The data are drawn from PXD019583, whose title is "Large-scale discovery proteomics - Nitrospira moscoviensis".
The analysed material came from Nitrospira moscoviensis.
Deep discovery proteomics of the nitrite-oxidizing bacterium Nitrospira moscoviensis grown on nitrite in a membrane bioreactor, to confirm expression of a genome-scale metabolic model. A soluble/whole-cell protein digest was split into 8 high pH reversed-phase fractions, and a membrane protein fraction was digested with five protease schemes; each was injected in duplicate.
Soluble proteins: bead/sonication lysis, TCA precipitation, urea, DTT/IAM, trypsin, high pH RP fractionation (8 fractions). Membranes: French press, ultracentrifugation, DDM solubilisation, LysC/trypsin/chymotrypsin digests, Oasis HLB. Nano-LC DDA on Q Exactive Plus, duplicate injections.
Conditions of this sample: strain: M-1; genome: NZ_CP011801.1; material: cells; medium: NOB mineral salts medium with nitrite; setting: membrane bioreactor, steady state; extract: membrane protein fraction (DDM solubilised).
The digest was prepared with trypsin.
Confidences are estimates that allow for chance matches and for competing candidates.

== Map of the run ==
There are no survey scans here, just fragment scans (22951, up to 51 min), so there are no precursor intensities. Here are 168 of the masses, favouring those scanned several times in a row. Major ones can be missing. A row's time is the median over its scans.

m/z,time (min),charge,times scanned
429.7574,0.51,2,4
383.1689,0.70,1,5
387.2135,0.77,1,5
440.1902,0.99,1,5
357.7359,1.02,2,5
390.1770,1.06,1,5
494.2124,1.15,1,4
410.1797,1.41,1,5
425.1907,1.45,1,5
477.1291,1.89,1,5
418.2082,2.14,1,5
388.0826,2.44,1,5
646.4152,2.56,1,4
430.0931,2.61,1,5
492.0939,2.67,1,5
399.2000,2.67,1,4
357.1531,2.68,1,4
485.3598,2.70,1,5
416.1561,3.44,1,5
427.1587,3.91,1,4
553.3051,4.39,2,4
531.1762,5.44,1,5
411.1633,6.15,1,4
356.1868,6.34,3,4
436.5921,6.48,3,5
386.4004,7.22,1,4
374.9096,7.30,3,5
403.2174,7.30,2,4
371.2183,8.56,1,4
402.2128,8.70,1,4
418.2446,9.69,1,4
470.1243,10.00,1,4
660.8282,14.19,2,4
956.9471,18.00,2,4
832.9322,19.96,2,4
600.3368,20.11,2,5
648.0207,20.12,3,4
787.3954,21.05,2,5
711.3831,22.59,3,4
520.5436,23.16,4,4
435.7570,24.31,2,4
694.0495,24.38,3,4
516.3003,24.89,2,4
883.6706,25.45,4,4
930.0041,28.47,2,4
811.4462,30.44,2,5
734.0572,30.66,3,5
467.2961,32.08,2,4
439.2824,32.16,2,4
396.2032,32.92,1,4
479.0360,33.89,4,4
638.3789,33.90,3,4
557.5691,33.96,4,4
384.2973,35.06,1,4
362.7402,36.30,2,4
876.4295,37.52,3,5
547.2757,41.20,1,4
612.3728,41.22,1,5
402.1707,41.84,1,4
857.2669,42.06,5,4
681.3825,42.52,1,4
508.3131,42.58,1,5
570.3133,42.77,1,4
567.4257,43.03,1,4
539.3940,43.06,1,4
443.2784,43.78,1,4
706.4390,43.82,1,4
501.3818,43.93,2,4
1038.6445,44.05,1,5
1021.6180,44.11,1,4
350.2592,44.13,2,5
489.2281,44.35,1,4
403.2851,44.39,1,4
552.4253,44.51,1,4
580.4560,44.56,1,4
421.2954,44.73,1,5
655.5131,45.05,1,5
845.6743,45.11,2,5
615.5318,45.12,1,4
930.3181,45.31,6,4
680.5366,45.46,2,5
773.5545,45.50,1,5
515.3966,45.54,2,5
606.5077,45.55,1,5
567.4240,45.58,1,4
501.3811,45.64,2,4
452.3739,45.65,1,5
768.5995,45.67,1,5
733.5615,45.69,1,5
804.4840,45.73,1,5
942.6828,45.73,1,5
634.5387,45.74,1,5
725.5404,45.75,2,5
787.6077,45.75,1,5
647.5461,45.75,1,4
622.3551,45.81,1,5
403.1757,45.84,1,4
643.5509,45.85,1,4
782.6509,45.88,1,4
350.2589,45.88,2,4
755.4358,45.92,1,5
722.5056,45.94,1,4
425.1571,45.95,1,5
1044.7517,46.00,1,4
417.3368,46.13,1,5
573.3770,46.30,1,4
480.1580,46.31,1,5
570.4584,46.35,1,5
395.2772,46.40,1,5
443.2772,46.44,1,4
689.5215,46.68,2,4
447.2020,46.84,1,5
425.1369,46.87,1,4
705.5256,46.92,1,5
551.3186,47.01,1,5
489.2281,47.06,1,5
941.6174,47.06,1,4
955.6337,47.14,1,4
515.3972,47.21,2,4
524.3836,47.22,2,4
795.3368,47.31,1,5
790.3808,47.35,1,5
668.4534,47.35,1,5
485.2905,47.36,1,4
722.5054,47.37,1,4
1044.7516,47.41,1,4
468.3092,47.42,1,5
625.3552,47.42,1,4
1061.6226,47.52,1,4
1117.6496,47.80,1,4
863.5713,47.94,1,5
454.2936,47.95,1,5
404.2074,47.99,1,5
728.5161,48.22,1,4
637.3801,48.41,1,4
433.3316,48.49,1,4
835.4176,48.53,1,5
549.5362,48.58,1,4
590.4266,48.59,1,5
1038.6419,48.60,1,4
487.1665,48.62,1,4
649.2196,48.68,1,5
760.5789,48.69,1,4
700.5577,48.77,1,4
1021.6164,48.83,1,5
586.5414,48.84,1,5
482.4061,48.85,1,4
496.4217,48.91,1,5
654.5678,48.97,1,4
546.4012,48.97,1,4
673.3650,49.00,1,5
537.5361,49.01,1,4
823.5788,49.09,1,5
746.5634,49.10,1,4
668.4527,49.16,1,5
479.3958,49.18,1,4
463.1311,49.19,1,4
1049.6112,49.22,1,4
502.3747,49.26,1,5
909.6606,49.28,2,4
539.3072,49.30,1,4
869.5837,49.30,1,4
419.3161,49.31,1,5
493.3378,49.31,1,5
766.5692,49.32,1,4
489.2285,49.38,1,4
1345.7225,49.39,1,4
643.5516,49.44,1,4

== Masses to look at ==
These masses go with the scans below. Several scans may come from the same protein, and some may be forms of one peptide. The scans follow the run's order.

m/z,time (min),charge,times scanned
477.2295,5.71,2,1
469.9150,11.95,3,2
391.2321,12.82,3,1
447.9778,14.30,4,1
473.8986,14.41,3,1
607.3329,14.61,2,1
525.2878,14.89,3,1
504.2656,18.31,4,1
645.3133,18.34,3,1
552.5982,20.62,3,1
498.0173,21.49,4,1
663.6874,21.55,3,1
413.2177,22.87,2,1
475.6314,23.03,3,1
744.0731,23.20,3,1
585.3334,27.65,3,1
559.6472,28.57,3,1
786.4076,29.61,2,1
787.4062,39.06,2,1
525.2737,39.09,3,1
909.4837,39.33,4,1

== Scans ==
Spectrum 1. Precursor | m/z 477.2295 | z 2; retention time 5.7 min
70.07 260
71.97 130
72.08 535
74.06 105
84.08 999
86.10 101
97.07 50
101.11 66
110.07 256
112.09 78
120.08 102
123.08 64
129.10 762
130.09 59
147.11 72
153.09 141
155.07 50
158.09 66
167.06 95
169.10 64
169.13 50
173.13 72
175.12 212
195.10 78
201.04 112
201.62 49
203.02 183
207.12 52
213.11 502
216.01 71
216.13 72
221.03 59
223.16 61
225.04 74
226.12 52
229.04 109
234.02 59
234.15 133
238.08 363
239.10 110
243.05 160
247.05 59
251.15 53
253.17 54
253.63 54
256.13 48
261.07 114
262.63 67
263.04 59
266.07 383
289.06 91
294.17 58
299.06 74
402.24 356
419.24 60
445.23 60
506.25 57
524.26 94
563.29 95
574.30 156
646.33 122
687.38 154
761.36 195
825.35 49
Proposed sequence: KDM(ox)GSPFR - 90%
Explained peaks: 70.07: immonium P; 84.08: immonium K-NH3; 101.11: a1+; 112.09: immonium R-NH3; 120.08: immonium F; 158.09: y1-NH3+; 175.12: y1+; 216.13: a2+; 226.12: b2-H2O+; 419.24: y3+; 445.23: prec-CH4SO++; 563.29: y5+; 646.33: y6-CH4SO+; 761.36: y7-CH4SO+; 825.35: y7+

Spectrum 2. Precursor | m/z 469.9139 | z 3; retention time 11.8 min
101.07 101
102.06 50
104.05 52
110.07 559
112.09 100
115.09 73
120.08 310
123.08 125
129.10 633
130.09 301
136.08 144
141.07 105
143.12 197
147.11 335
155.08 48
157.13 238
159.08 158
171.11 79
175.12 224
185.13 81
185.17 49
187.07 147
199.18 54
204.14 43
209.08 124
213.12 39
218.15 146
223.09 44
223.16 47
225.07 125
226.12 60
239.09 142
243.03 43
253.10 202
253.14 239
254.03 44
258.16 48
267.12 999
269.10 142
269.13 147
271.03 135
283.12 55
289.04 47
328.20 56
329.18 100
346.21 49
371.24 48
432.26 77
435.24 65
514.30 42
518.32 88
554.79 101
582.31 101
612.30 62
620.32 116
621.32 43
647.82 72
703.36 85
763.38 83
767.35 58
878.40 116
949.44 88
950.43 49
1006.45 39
Proposed sequence: LADGRIYTGDQAK - 99%
Explained peaks: 101.07: immonium Q; 112.09: immonium R-NH3; 129.10: y1-H2O+; 130.09: y1-NH3+; 136.08: immonium Y; 147.11: y1+; 157.13: a2+; 185.13: b2+; 218.15: y2+; 328.20: y3-H2O+; 329.18: y3-NH3+; 346.21: y3+; 554.79: y10++; 612.30: y11++; 647.82: y12++

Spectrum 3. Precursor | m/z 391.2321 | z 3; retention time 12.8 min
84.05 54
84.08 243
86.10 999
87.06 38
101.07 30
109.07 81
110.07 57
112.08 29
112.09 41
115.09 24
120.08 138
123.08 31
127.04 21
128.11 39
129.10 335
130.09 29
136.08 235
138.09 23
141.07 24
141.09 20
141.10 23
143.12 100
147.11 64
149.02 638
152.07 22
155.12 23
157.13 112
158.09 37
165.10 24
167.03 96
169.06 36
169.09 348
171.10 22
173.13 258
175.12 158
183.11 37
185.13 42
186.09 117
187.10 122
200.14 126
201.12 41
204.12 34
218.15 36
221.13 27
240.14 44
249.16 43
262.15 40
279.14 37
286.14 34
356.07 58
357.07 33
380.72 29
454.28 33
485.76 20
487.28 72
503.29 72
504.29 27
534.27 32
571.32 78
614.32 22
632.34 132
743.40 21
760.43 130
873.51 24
Proposed sequence: IANIKEQLSR - 98%
Explained peaks: 84.05: immonium E-H2O; 84.08: immonium K-NH3; 86.10: immonium L/I; 87.06: immonium N; 101.07: immonium Q; 112.09: immonium R-NH3; 157.13: a2+; 158.09: y1-NH3+; 175.12: y1+; 185.13: b2+; 262.15: y2+; 380.72: y6++; 485.76: y8-NH3++; 503.29: y4+; 614.32: y5-H2O+; 632.34: y5+; 743.40: y6-NH3+; 760.43: y6+

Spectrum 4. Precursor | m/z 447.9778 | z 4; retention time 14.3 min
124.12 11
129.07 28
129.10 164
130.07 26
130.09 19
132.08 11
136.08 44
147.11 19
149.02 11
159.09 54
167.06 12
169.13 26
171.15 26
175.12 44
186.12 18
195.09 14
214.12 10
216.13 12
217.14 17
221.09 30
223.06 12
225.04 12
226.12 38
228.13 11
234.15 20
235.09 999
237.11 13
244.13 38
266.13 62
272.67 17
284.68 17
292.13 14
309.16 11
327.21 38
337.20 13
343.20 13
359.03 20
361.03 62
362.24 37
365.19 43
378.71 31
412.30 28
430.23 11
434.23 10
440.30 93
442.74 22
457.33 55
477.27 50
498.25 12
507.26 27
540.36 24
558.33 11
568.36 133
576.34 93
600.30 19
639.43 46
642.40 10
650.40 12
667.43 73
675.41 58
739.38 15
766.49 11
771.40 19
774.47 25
Proposed sequence: AGHVPQWEQPDRVNR - 90%
Explained peaks: 129.07: b2+; 159.09: immonium W; 175.12: y1+; 266.13: b3+; 272.67: y4++; 337.20: a4+; 365.19: b4+; 378.71: y6++; 442.74: y7++; 498.25: y8-H2O++; 507.26: y8++; 600.30: y9++; 739.38: y6-NH3+

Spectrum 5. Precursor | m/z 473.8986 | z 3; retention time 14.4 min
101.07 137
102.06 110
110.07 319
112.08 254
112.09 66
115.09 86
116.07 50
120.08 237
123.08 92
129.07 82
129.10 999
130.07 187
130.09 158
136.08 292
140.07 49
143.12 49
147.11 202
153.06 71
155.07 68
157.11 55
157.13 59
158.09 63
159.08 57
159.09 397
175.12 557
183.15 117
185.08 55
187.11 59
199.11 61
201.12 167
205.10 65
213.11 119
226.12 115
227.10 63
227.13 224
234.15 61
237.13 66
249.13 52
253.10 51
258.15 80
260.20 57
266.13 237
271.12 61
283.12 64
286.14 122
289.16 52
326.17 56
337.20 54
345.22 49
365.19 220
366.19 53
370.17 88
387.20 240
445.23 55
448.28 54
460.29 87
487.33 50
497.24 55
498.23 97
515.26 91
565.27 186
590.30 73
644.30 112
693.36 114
Relative to scan 4, the neutral mass is about 369.21 Da lighter. The peaks in common include scan 4's b2+, b3+, b4+ and y1+.
Proposed sequence: AGHVPQWEQPDR - 99%
Explained peaks: 101.07: a2+; 102.06: immonium E; 110.07: immonium H; 112.09: immonium R-NH3; 129.07: b2+; 157.11: y1-H2O+; 158.09: y1-NH3+; 159.09: immonium W; 175.12: y1+; 249.13: y4-H2O++; 266.13: b3+; 337.20: a4+; 365.19: b4+; 370.17: y3-NH3+; 387.20: y3+; 497.24: y4-H2O+; 498.23: y4-NH3+; 515.26: y4+; 590.30: b6+; 644.30: y5+

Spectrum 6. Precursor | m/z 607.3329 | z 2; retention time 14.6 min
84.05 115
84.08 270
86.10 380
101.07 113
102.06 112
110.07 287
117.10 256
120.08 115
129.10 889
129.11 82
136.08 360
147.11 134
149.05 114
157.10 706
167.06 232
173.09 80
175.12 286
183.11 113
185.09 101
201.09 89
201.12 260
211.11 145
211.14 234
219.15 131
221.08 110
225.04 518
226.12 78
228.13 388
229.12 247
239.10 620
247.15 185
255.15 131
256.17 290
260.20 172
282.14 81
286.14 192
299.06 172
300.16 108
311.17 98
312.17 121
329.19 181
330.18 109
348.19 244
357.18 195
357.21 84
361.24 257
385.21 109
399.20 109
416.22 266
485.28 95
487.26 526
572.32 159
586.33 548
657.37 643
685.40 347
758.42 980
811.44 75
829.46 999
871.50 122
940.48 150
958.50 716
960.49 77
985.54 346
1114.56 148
Proposed sequence: VGVEATAVASGPR - 99%
Explained peaks: 84.05: immonium E-H2O; 102.06: immonium E; 129.10: a2+; 129.11: immonium R; 157.10: b2+; 173.09: internal AT; 175.12: y1+; 201.09: internal EA; 201.12: internal VE-CO; 211.11: internal VE-H2O; 229.12: internal VE; 255.15: y2-NH3+; 256.17: b3+; 282.14: internal VEA-H2O; 286.14: internal GVE; 300.16: internal VEA; 312.17: y3-NH3+; 329.19: y3+; 357.18: internal GVEA; 357.21: a4+; 385.21: b4+; 399.20: y4-NH3+; 416.22: y4+; 487.26: y5+; 586.33: y6+; 657.37: y7+; 758.42: y8+; 811.44: y9-H2O+; 829.46: y9+; 958.50: y10+

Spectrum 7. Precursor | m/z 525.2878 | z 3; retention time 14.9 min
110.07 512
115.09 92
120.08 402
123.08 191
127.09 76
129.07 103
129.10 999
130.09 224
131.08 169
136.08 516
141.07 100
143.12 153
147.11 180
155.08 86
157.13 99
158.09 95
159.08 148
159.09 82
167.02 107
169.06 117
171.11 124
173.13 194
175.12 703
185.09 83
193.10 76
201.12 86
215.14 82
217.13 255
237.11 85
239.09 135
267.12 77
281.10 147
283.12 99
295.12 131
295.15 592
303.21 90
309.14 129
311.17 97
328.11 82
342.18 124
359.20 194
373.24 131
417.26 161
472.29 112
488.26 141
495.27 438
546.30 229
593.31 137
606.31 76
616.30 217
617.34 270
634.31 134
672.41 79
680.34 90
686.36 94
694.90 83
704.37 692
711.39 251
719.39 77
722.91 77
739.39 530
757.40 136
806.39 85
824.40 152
Proposed sequence: EGGLRPFISAENKR - 99%
Explained peaks: 120.08: immonium F; 158.09: y1-NH3+; 159.08: a2+; 169.06: b2-H2O+; 175.12: y1+; 303.21: y2+; 417.26: y3+; 495.27: b5-H2O+; 546.30: y4+; 593.31: b6-NH3+; 617.34: y5+; 686.36: y6-H2O+; 704.37: y6+; 722.91: y13++; 739.39: b7-H2O+; 757.40: b7+

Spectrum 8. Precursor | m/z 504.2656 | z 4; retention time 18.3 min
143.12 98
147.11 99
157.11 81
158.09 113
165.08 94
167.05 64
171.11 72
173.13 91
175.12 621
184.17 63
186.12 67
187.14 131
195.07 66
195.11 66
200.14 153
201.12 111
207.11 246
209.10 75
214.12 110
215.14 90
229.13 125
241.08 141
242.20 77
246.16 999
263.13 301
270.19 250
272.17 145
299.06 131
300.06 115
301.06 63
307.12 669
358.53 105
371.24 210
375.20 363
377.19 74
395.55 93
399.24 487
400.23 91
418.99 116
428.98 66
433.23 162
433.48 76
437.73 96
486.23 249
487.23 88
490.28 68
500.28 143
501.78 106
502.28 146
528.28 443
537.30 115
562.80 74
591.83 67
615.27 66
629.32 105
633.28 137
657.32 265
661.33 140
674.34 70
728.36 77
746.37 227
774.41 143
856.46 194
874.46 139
Proposed sequence: unidentified

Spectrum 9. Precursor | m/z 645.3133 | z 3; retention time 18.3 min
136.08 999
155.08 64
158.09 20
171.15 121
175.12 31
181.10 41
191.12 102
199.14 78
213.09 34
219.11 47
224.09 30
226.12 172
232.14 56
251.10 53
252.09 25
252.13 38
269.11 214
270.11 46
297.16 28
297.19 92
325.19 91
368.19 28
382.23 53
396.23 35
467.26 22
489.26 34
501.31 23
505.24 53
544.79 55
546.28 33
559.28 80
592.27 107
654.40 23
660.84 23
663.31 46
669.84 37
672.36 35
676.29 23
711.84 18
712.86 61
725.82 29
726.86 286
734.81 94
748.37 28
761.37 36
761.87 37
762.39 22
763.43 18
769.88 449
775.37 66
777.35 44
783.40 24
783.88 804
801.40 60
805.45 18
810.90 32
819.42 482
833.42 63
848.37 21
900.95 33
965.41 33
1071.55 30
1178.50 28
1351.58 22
Proposed sequence: VVMYRRPGEYSNNVYS - 90%
Explained peaks: 136.08: immonium Y; 155.08: internal PG; 171.15: a2+; 199.14: b2+; 251.10: y2-H2O+; 269.11: y2+; 544.79: b9++; 660.84: b11-H2O++; 669.84: b11++; 726.86: b12++; 775.37: b13-NH3++; 783.88: b13++; 805.45: b6+; 833.42: b14++; 1071.55: b9-NH3+

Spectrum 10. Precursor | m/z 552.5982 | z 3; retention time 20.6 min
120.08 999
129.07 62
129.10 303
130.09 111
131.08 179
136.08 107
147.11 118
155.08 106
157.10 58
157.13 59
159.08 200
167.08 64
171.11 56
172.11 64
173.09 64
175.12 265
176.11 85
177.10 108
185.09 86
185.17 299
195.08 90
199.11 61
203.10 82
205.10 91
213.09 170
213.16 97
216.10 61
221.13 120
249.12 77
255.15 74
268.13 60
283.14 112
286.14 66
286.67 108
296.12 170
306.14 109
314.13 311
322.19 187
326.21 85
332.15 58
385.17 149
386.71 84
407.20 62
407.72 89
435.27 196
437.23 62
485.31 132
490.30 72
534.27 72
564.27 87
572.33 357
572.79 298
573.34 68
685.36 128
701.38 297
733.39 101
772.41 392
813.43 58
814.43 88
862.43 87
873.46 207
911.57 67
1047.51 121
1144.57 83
Proposed sequence: unassigned

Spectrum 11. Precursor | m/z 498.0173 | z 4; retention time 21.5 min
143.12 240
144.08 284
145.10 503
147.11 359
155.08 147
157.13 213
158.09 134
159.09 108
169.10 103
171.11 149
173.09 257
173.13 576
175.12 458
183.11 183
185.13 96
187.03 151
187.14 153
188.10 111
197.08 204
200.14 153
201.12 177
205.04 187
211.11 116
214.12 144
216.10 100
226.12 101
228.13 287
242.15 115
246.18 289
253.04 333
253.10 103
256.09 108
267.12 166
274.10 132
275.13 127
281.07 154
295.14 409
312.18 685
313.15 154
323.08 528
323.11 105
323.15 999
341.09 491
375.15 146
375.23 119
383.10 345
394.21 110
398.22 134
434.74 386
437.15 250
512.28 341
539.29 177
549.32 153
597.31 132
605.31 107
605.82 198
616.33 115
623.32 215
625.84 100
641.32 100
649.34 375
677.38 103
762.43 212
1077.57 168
Proposed sequence: INTPGGTVTASDIIHHEVK - 99%
Explained peaks: 147.11: y1+; 200.14: a2+; 211.11: b2-NH3+; 216.10: internal GGT; 228.13: b2+; 246.18: y2+; 256.09: internal ASD-H2O; 274.10: internal ASD; 295.14: internal NTP-H2O; 313.15: internal NTP; 375.15: internal TASD; 375.23: y3+; 512.28: y4+; 539.29: y9++; 616.33: y11-H2O++; 623.32: b7-H2O+; 641.32: b7+; 649.34: y5+; 762.43: y6+; 1077.57: y9+

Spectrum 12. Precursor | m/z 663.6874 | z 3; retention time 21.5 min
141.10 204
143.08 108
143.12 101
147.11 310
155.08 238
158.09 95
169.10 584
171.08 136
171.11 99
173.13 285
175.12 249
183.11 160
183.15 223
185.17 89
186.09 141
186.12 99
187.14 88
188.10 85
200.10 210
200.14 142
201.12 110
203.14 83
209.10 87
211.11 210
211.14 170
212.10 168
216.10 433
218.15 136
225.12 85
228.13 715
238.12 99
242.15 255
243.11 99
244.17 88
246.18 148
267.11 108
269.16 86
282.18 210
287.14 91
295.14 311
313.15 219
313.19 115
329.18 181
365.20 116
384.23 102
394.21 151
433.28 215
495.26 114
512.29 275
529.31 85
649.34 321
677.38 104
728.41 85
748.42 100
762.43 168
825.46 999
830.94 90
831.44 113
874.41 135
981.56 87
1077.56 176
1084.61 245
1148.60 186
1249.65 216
The same neutral mass as scan 11, at another charge and at about the same time. Recurring here: scan 11's b2+, y1+, y2+, y4+, y5+, y6+ and y9+.
Proposed sequence: INTPGGTVTASDIIHHEVK - 99%
Explained peaks: 147.11: y1+; 200.14: a2+; 211.11: b2-NH3+; 212.10: internal PGG; 216.10: internal GGT; 228.13: b2+; 246.18: y2+; 295.14: internal NTP-H2O; 313.15: internal NTP; 329.18: b3+; 495.26: y4-NH3+; 512.29: y4+; 649.34: y5+; 762.43: y6+; 830.94: y16++; 831.44: y16++ 13C; 1077.56: y9+; 1148.60: y10+; 1249.65: y11+

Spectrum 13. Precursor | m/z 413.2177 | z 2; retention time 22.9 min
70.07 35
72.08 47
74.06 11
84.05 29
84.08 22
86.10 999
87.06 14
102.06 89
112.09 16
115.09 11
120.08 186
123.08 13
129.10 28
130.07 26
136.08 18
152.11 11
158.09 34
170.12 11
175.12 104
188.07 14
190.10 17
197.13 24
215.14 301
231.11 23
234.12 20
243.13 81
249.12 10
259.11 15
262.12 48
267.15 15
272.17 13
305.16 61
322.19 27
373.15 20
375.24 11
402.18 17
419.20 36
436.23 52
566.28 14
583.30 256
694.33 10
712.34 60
Proposed sequence: no confident match

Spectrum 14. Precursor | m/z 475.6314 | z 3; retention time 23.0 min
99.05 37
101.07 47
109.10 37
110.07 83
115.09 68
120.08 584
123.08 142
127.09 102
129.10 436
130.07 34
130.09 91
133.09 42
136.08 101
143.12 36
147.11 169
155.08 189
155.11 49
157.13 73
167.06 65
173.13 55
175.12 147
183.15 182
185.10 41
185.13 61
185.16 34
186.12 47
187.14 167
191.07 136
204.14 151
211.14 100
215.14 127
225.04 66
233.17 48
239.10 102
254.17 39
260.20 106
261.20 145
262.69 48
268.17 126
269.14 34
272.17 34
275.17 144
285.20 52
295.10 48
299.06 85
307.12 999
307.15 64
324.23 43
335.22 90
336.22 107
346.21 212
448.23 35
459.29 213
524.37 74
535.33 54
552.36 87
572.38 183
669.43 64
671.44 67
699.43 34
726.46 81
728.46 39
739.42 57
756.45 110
Proposed sequence: KRPGLFGPLLAAGK - 99%
Explained peaks: 120.08: immonium F; 129.10: y1-H2O+; 130.09: y1-NH3+; 147.11: y1+; 186.12: y2-H2O+; 204.14: y2+; 268.17: internal PGL; 275.17: y3+; 285.20: b2+; 324.23: internal PLL; 335.22: y7++; 346.21: y4+; 459.29: y5+; 524.37: a5+; 535.33: b5-NH3+; 552.36: b5+; 572.38: y6+; 669.43: y7+; 671.44: a6+; 699.43: b6+; 726.46: y8+; 728.46: a7+; 739.42: b7-NH3+; 756.45: b7+

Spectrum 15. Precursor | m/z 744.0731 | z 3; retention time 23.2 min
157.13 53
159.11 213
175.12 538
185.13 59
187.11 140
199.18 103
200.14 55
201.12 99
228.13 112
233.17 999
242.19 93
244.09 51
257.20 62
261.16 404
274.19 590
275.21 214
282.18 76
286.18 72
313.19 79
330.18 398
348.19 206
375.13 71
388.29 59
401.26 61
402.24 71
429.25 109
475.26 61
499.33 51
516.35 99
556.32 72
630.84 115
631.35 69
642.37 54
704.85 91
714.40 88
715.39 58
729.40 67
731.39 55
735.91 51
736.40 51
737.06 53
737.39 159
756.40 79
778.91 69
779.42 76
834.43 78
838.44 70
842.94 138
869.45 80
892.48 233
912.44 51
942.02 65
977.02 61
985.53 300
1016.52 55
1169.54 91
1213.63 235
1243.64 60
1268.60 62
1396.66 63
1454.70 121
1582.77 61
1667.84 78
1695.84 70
Proposed sequence: FLSVVQEGRPNLQMDQIKK - 99%
Explained peaks: 159.11: internal SV-CO; 187.11: internal SV; 200.14: internal VQ-CO; 201.12: internal LS; 228.13: internal VQ; 233.17: a2+; 242.19: internal IK; 244.09: internal DQ; 257.20: y2-H2O+; 261.16: b2+; 275.21: y2+; 286.18: internal SVV; 330.18: b3-H2O+; 348.19: b3+; 375.13: internal QMD; 388.29: y3+; 429.25: b4-H2O+; 499.33: y4-NH3+; 516.35: y4+; 714.40: y12++; 778.91: y13++; 779.42: y13++ 13C; 834.43: y14-NH3++; 842.94: y14++; 892.48: y15++; 942.02: y16++; 977.02: y17-NH3++; 985.53: y17++; 1667.84: y14-NH3+

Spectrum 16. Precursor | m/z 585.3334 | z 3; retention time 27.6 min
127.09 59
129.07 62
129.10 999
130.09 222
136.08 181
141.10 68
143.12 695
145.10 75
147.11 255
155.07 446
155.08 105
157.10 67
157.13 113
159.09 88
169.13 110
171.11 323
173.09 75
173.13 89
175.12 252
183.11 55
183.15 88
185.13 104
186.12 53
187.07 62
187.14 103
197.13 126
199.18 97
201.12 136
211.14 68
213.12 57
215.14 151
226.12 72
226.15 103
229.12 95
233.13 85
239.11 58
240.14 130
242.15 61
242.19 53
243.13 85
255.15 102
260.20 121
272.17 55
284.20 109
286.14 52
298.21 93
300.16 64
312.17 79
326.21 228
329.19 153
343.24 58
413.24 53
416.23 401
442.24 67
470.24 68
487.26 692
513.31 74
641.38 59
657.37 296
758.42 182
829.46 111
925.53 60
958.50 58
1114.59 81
Compared with scan 6, this peptide measures about 540.33 Da heavier. The peaks in common include scan 6's y1+, y3+, y4+, y5+, y7+, y8+, y9+ and y10+. Shifted by that mass: scan 6's b4+ to 925.53 (b9+ here).
Proposed sequence: GLLEKVGVEATAVASGPR - 99%
Explained peaks: 143.12: a2+; 171.11: b2+; 175.12: y1+; 242.15: internal AVA; 255.15: y2-NH3+; 272.17: y2+; 284.20: b3+; 286.14: internal GVE; 300.16: internal VEA; 312.17: y3-NH3+; 329.19: y3+; 413.24: b4+; 416.23: y4+; 470.24: y5-NH3+; 487.26: y5+; 657.37: y7+; 758.42: y8+; 829.46: y9+; 925.53: b9+; 958.50: y10+; 1114.59: y12+

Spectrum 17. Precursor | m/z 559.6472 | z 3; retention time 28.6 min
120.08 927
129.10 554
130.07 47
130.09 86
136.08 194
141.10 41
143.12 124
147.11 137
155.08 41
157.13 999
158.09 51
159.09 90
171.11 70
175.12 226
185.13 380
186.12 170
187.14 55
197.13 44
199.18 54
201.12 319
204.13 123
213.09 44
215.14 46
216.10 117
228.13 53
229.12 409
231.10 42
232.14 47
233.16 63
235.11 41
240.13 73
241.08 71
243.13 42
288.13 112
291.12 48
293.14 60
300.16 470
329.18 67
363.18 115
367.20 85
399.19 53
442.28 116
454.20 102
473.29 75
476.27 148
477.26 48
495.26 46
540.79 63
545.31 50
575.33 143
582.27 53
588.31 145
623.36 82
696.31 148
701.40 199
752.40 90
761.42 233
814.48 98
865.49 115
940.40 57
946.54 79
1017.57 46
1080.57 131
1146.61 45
Proposed sequence: ALDLALSQIEKQYGK - 99%
Explained peaks: 129.10: y1-H2O+; 130.09: y1-NH3+; 136.08: immonium Y; 147.11: y1+; 157.13: a2+; 185.13: b2+; 186.12: y2-H2O+; 204.13: y2+; 300.16: b3+; 329.18: internal LSQ; 367.20: y3+; 495.26: y4+; 540.79: y9++; 623.36: y5+; 752.40: y6+; 1080.57: y9+

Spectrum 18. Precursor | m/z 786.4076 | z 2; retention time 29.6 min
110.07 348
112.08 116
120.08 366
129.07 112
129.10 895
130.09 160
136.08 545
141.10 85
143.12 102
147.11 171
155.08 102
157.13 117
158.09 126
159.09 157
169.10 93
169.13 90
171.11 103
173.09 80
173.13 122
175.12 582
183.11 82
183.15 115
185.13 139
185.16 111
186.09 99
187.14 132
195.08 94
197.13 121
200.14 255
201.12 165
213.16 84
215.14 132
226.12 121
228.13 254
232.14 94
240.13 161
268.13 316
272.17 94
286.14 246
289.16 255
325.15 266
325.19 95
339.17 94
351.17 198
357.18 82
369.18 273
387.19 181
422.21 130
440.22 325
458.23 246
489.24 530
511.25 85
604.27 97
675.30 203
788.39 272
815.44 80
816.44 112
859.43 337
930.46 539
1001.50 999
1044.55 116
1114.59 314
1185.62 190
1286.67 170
Proposed sequence: GTVEAVTEGLGGQPTR - 60%
Explained peaks: 158.09: y1-NH3+; 175.12: y1+; 240.13: b3-H2O+; 369.18: b4-H2O+; 387.19: b4+; 440.22: b5-H2O+; 458.23: b5+; 1114.59: y11+; 1185.62: y12+

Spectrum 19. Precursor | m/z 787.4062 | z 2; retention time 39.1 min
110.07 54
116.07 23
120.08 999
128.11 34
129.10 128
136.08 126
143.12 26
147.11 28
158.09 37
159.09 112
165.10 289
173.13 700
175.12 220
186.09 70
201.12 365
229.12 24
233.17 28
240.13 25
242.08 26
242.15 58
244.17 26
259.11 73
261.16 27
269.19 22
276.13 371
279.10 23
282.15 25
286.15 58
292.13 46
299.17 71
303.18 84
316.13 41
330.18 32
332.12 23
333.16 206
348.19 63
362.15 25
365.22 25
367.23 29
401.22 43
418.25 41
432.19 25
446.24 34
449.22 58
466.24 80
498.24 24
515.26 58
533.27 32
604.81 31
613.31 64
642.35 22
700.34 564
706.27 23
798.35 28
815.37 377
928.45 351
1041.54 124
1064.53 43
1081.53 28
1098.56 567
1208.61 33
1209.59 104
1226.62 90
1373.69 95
Proposed sequence: SIFQGLIDSFYQR - 99%
Explained peaks: 120.08: immonium F; 136.08: immonium Y; 158.09: y1-NH3+; 173.13: a2+; 175.12: y1+; 186.09: internal QG; 201.12: b2+; 229.12: internal ID; 233.17: internal IF-CO; 261.16: internal IF; 276.13: internal FQ; 286.15: y2-NH3+; 292.13: internal YQ; 299.17: internal QGL; 303.18: y2+; 330.18: b3-H2O+; 333.16: internal FQG; 348.19: b3+; 446.24: internal IFQG; 449.22: y3-NH3+; 466.24: y3+; 515.26: b5-H2O+; 533.27: b5+; 604.81: y10-H2O++; 613.31: y4+; 700.34: y5+; 798.35: y6-NH3+; 815.37: y6+; 928.45: y7+; 1041.54: y8+; 1081.53: y9-NH3+; 1098.56: y9+; 1208.61: y10-H2O+; 1209.59: y10-NH3+; 1226.62: y10+; 1373.69: y11+

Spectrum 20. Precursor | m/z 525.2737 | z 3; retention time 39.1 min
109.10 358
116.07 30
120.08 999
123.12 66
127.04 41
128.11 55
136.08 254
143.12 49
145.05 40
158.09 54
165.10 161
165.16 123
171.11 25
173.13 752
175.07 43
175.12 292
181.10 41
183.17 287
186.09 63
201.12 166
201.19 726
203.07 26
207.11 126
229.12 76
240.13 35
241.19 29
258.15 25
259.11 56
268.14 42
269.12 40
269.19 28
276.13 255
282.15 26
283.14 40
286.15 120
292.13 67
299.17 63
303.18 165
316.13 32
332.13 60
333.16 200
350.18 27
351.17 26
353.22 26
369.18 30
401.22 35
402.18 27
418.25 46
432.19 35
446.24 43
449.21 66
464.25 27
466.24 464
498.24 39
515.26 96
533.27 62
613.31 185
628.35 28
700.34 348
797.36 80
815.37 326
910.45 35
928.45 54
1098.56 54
Same neutral mass as scan 19, in a different charge state and at about the same time. The peaks in common include scan 19's y1+, y2+, y3+, y4+, y5+, y6+, y7+ and y9+.
Proposed sequence: SIFQGLIDSFYQR - 99%
Explained peaks: 120.08: immonium F; 136.08: immonium Y; 143.12: internal GL-CO; 158.09: y1-NH3+; 171.11: internal GL; 173.13: a2+; 175.07: internal DS-CO; 175.12: y1+; 186.09: internal QG; 201.12: b2+; 203.07: internal DS; 229.12: internal ID; 276.13: internal FQ; 286.15: y2-NH3+; 292.13: internal YQ; 299.17: internal QGL; 303.18: y2+; 333.16: internal FQG; 446.24: internal IFQG; 449.21: y3-NH3+; 466.24: y3+; 515.26: b5-H2O+; 533.27: b5+; 613.31: y4+; 628.35: b6-H2O+; 700.34: y5+; 797.36: y6-H2O+; 815.37: y6+; 910.45: y7-H2O+; 928.45: y7+; 1098.56: y9+

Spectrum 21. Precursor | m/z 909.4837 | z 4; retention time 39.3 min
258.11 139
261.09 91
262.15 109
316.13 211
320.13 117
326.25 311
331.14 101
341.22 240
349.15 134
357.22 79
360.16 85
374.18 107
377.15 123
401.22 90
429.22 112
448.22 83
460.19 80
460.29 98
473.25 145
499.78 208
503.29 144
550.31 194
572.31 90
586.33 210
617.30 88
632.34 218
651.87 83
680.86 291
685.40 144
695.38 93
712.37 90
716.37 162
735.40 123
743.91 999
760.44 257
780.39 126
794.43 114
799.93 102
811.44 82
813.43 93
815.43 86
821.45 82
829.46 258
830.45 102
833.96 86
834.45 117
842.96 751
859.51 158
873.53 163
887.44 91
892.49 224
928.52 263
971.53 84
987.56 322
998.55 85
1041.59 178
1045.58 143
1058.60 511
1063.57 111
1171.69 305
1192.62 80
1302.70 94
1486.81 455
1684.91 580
Proposed sequence: VLLMEVSGVISSQEGDGFVPTPSMIANIKEQLSR as its M+3 isotope - 98%
Explained peaks: 258.11: internal QE; 261.09: internal ME; 262.15: y2+; 316.13: internal PSM; 320.13: internal DGF; 326.25: b3+; 357.22: internal SGVI; 360.16: internal MEV; 374.18: internal LME; 377.15: internal GDGF; 401.22: internal GFVP; 429.22: internal PSMI; 473.25: internal LMEV; 503.29: y4+; 586.33: b5+; 632.34: y5+; 651.87: y11++; 685.40: b6+; 695.38: y12++; 735.40: y13-NH3++; 743.91: y13++; 760.44: y6+; 794.43: y14++; 811.44: b8-H2O+; 829.46: b8+; 833.96: y15-H2O++; 834.45: y15-NH3++; 842.96: y15++; 892.49: y16++; 928.52: b9+; 987.56: y8+; 1058.60: y9+; 1171.69: y10+; 1486.81: y13+; 1684.91: y15+

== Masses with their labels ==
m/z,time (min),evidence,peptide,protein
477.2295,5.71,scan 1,KDM(ox)GSPFR,Putative Signal peptide peptidase SppA (A0A0K2GFI8)
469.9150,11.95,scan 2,LADGRIYTGDQAK,Putative Signal peptide peptidase SppA (A0A0K2GFI8)
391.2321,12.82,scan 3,IANIKEQLSR,Putative Signal peptide peptidase SppA (A0A0K2GFI8)
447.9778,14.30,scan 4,AGHVPQWEQPDRVNR,"Putative 2-hydroxy-6-ketonona-2,4-dienedioate hydrolase (A0A0K2G9B0)"
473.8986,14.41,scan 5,AGHVPQWEQPDR,"Putative 2-hydroxy-6-ketonona-2,4-dienedioate hydrolase (A0A0K2G9B0)"
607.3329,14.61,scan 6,VGVEATAVASGPR,Putative Signal peptide peptidase SppA (A0A0K2GFI8)
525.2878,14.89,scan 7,EGGLRPFISAENKR,Putative octaheme cytochrome c (A0A0K2GA08)
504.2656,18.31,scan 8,no label,-
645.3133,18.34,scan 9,VVMYRRPGEYSNNVYS,Putative Signal peptide peptidase SppA (A0A0K2GFI8)
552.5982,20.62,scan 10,no label,-
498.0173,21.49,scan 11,INTPGGTVTASDIIHHEVK,Putative Signal peptide peptidase SppA (A0A0K2GFI8)
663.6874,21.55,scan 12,INTPGGTVTASDIIHHEVK,Putative Signal peptide peptidase SppA (A0A0K2GFI8)
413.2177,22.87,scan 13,no label,-
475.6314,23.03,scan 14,KRPGLFGPLLAAGK,"Putative 2-hydroxy-6-ketonona-2,4-dienedioate hydrolase (A0A0K2G9B0)"
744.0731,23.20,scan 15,FLSVVQEGRPNLQMDQIKK,Putative Signal peptide peptidase SppA (A0A0K2GFI8)
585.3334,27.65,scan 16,GLLEKVGVEATAVASGPR,Putative Signal peptide peptidase SppA (A0A0K2GFI8)
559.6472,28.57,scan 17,ALDLALSQIEKQYGK,recA
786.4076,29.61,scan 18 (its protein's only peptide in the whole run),GTVEAVTEGLGGQPTR (uncertain),"hemH, if the peptide is right (rests on one peptide)"
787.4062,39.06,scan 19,SIFQGLIDSFYQR,Putative Signal peptide peptidase SppA (A0A0K2GFI8)
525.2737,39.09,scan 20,SIFQGLIDSFYQR,Putative Signal peptide peptidase SppA (A0A0K2GFI8)
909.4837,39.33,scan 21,VLLMEVSGVISSQEGDGFVPTPSMIANIKEQLSR as its M+3 isotope,Putative Signal peptide peptidase SppA (A0A0K2GFI8)

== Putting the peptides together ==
- Scans 1, 2, 3, 6, 9, 11, 12, 15, 16, 19, 20 and 21: 10 peptides of Putative Signal peptide peptidase SppA (NITMOv2_3323, A0A0K2GFI8). These scans cover residues 44-77, 91-109, 163-188, 196-240 and 269-284 of its 317 residues.
- Scans 4, 5 and 14: 3 peptides of Putative 2-hydroxy-6-ketonona-2,4-dienedioate hydrolase (NITMOv2_1094, A0A0K2G9B0). These scans cover residues 205-218 and 272-286 of its 294 residues.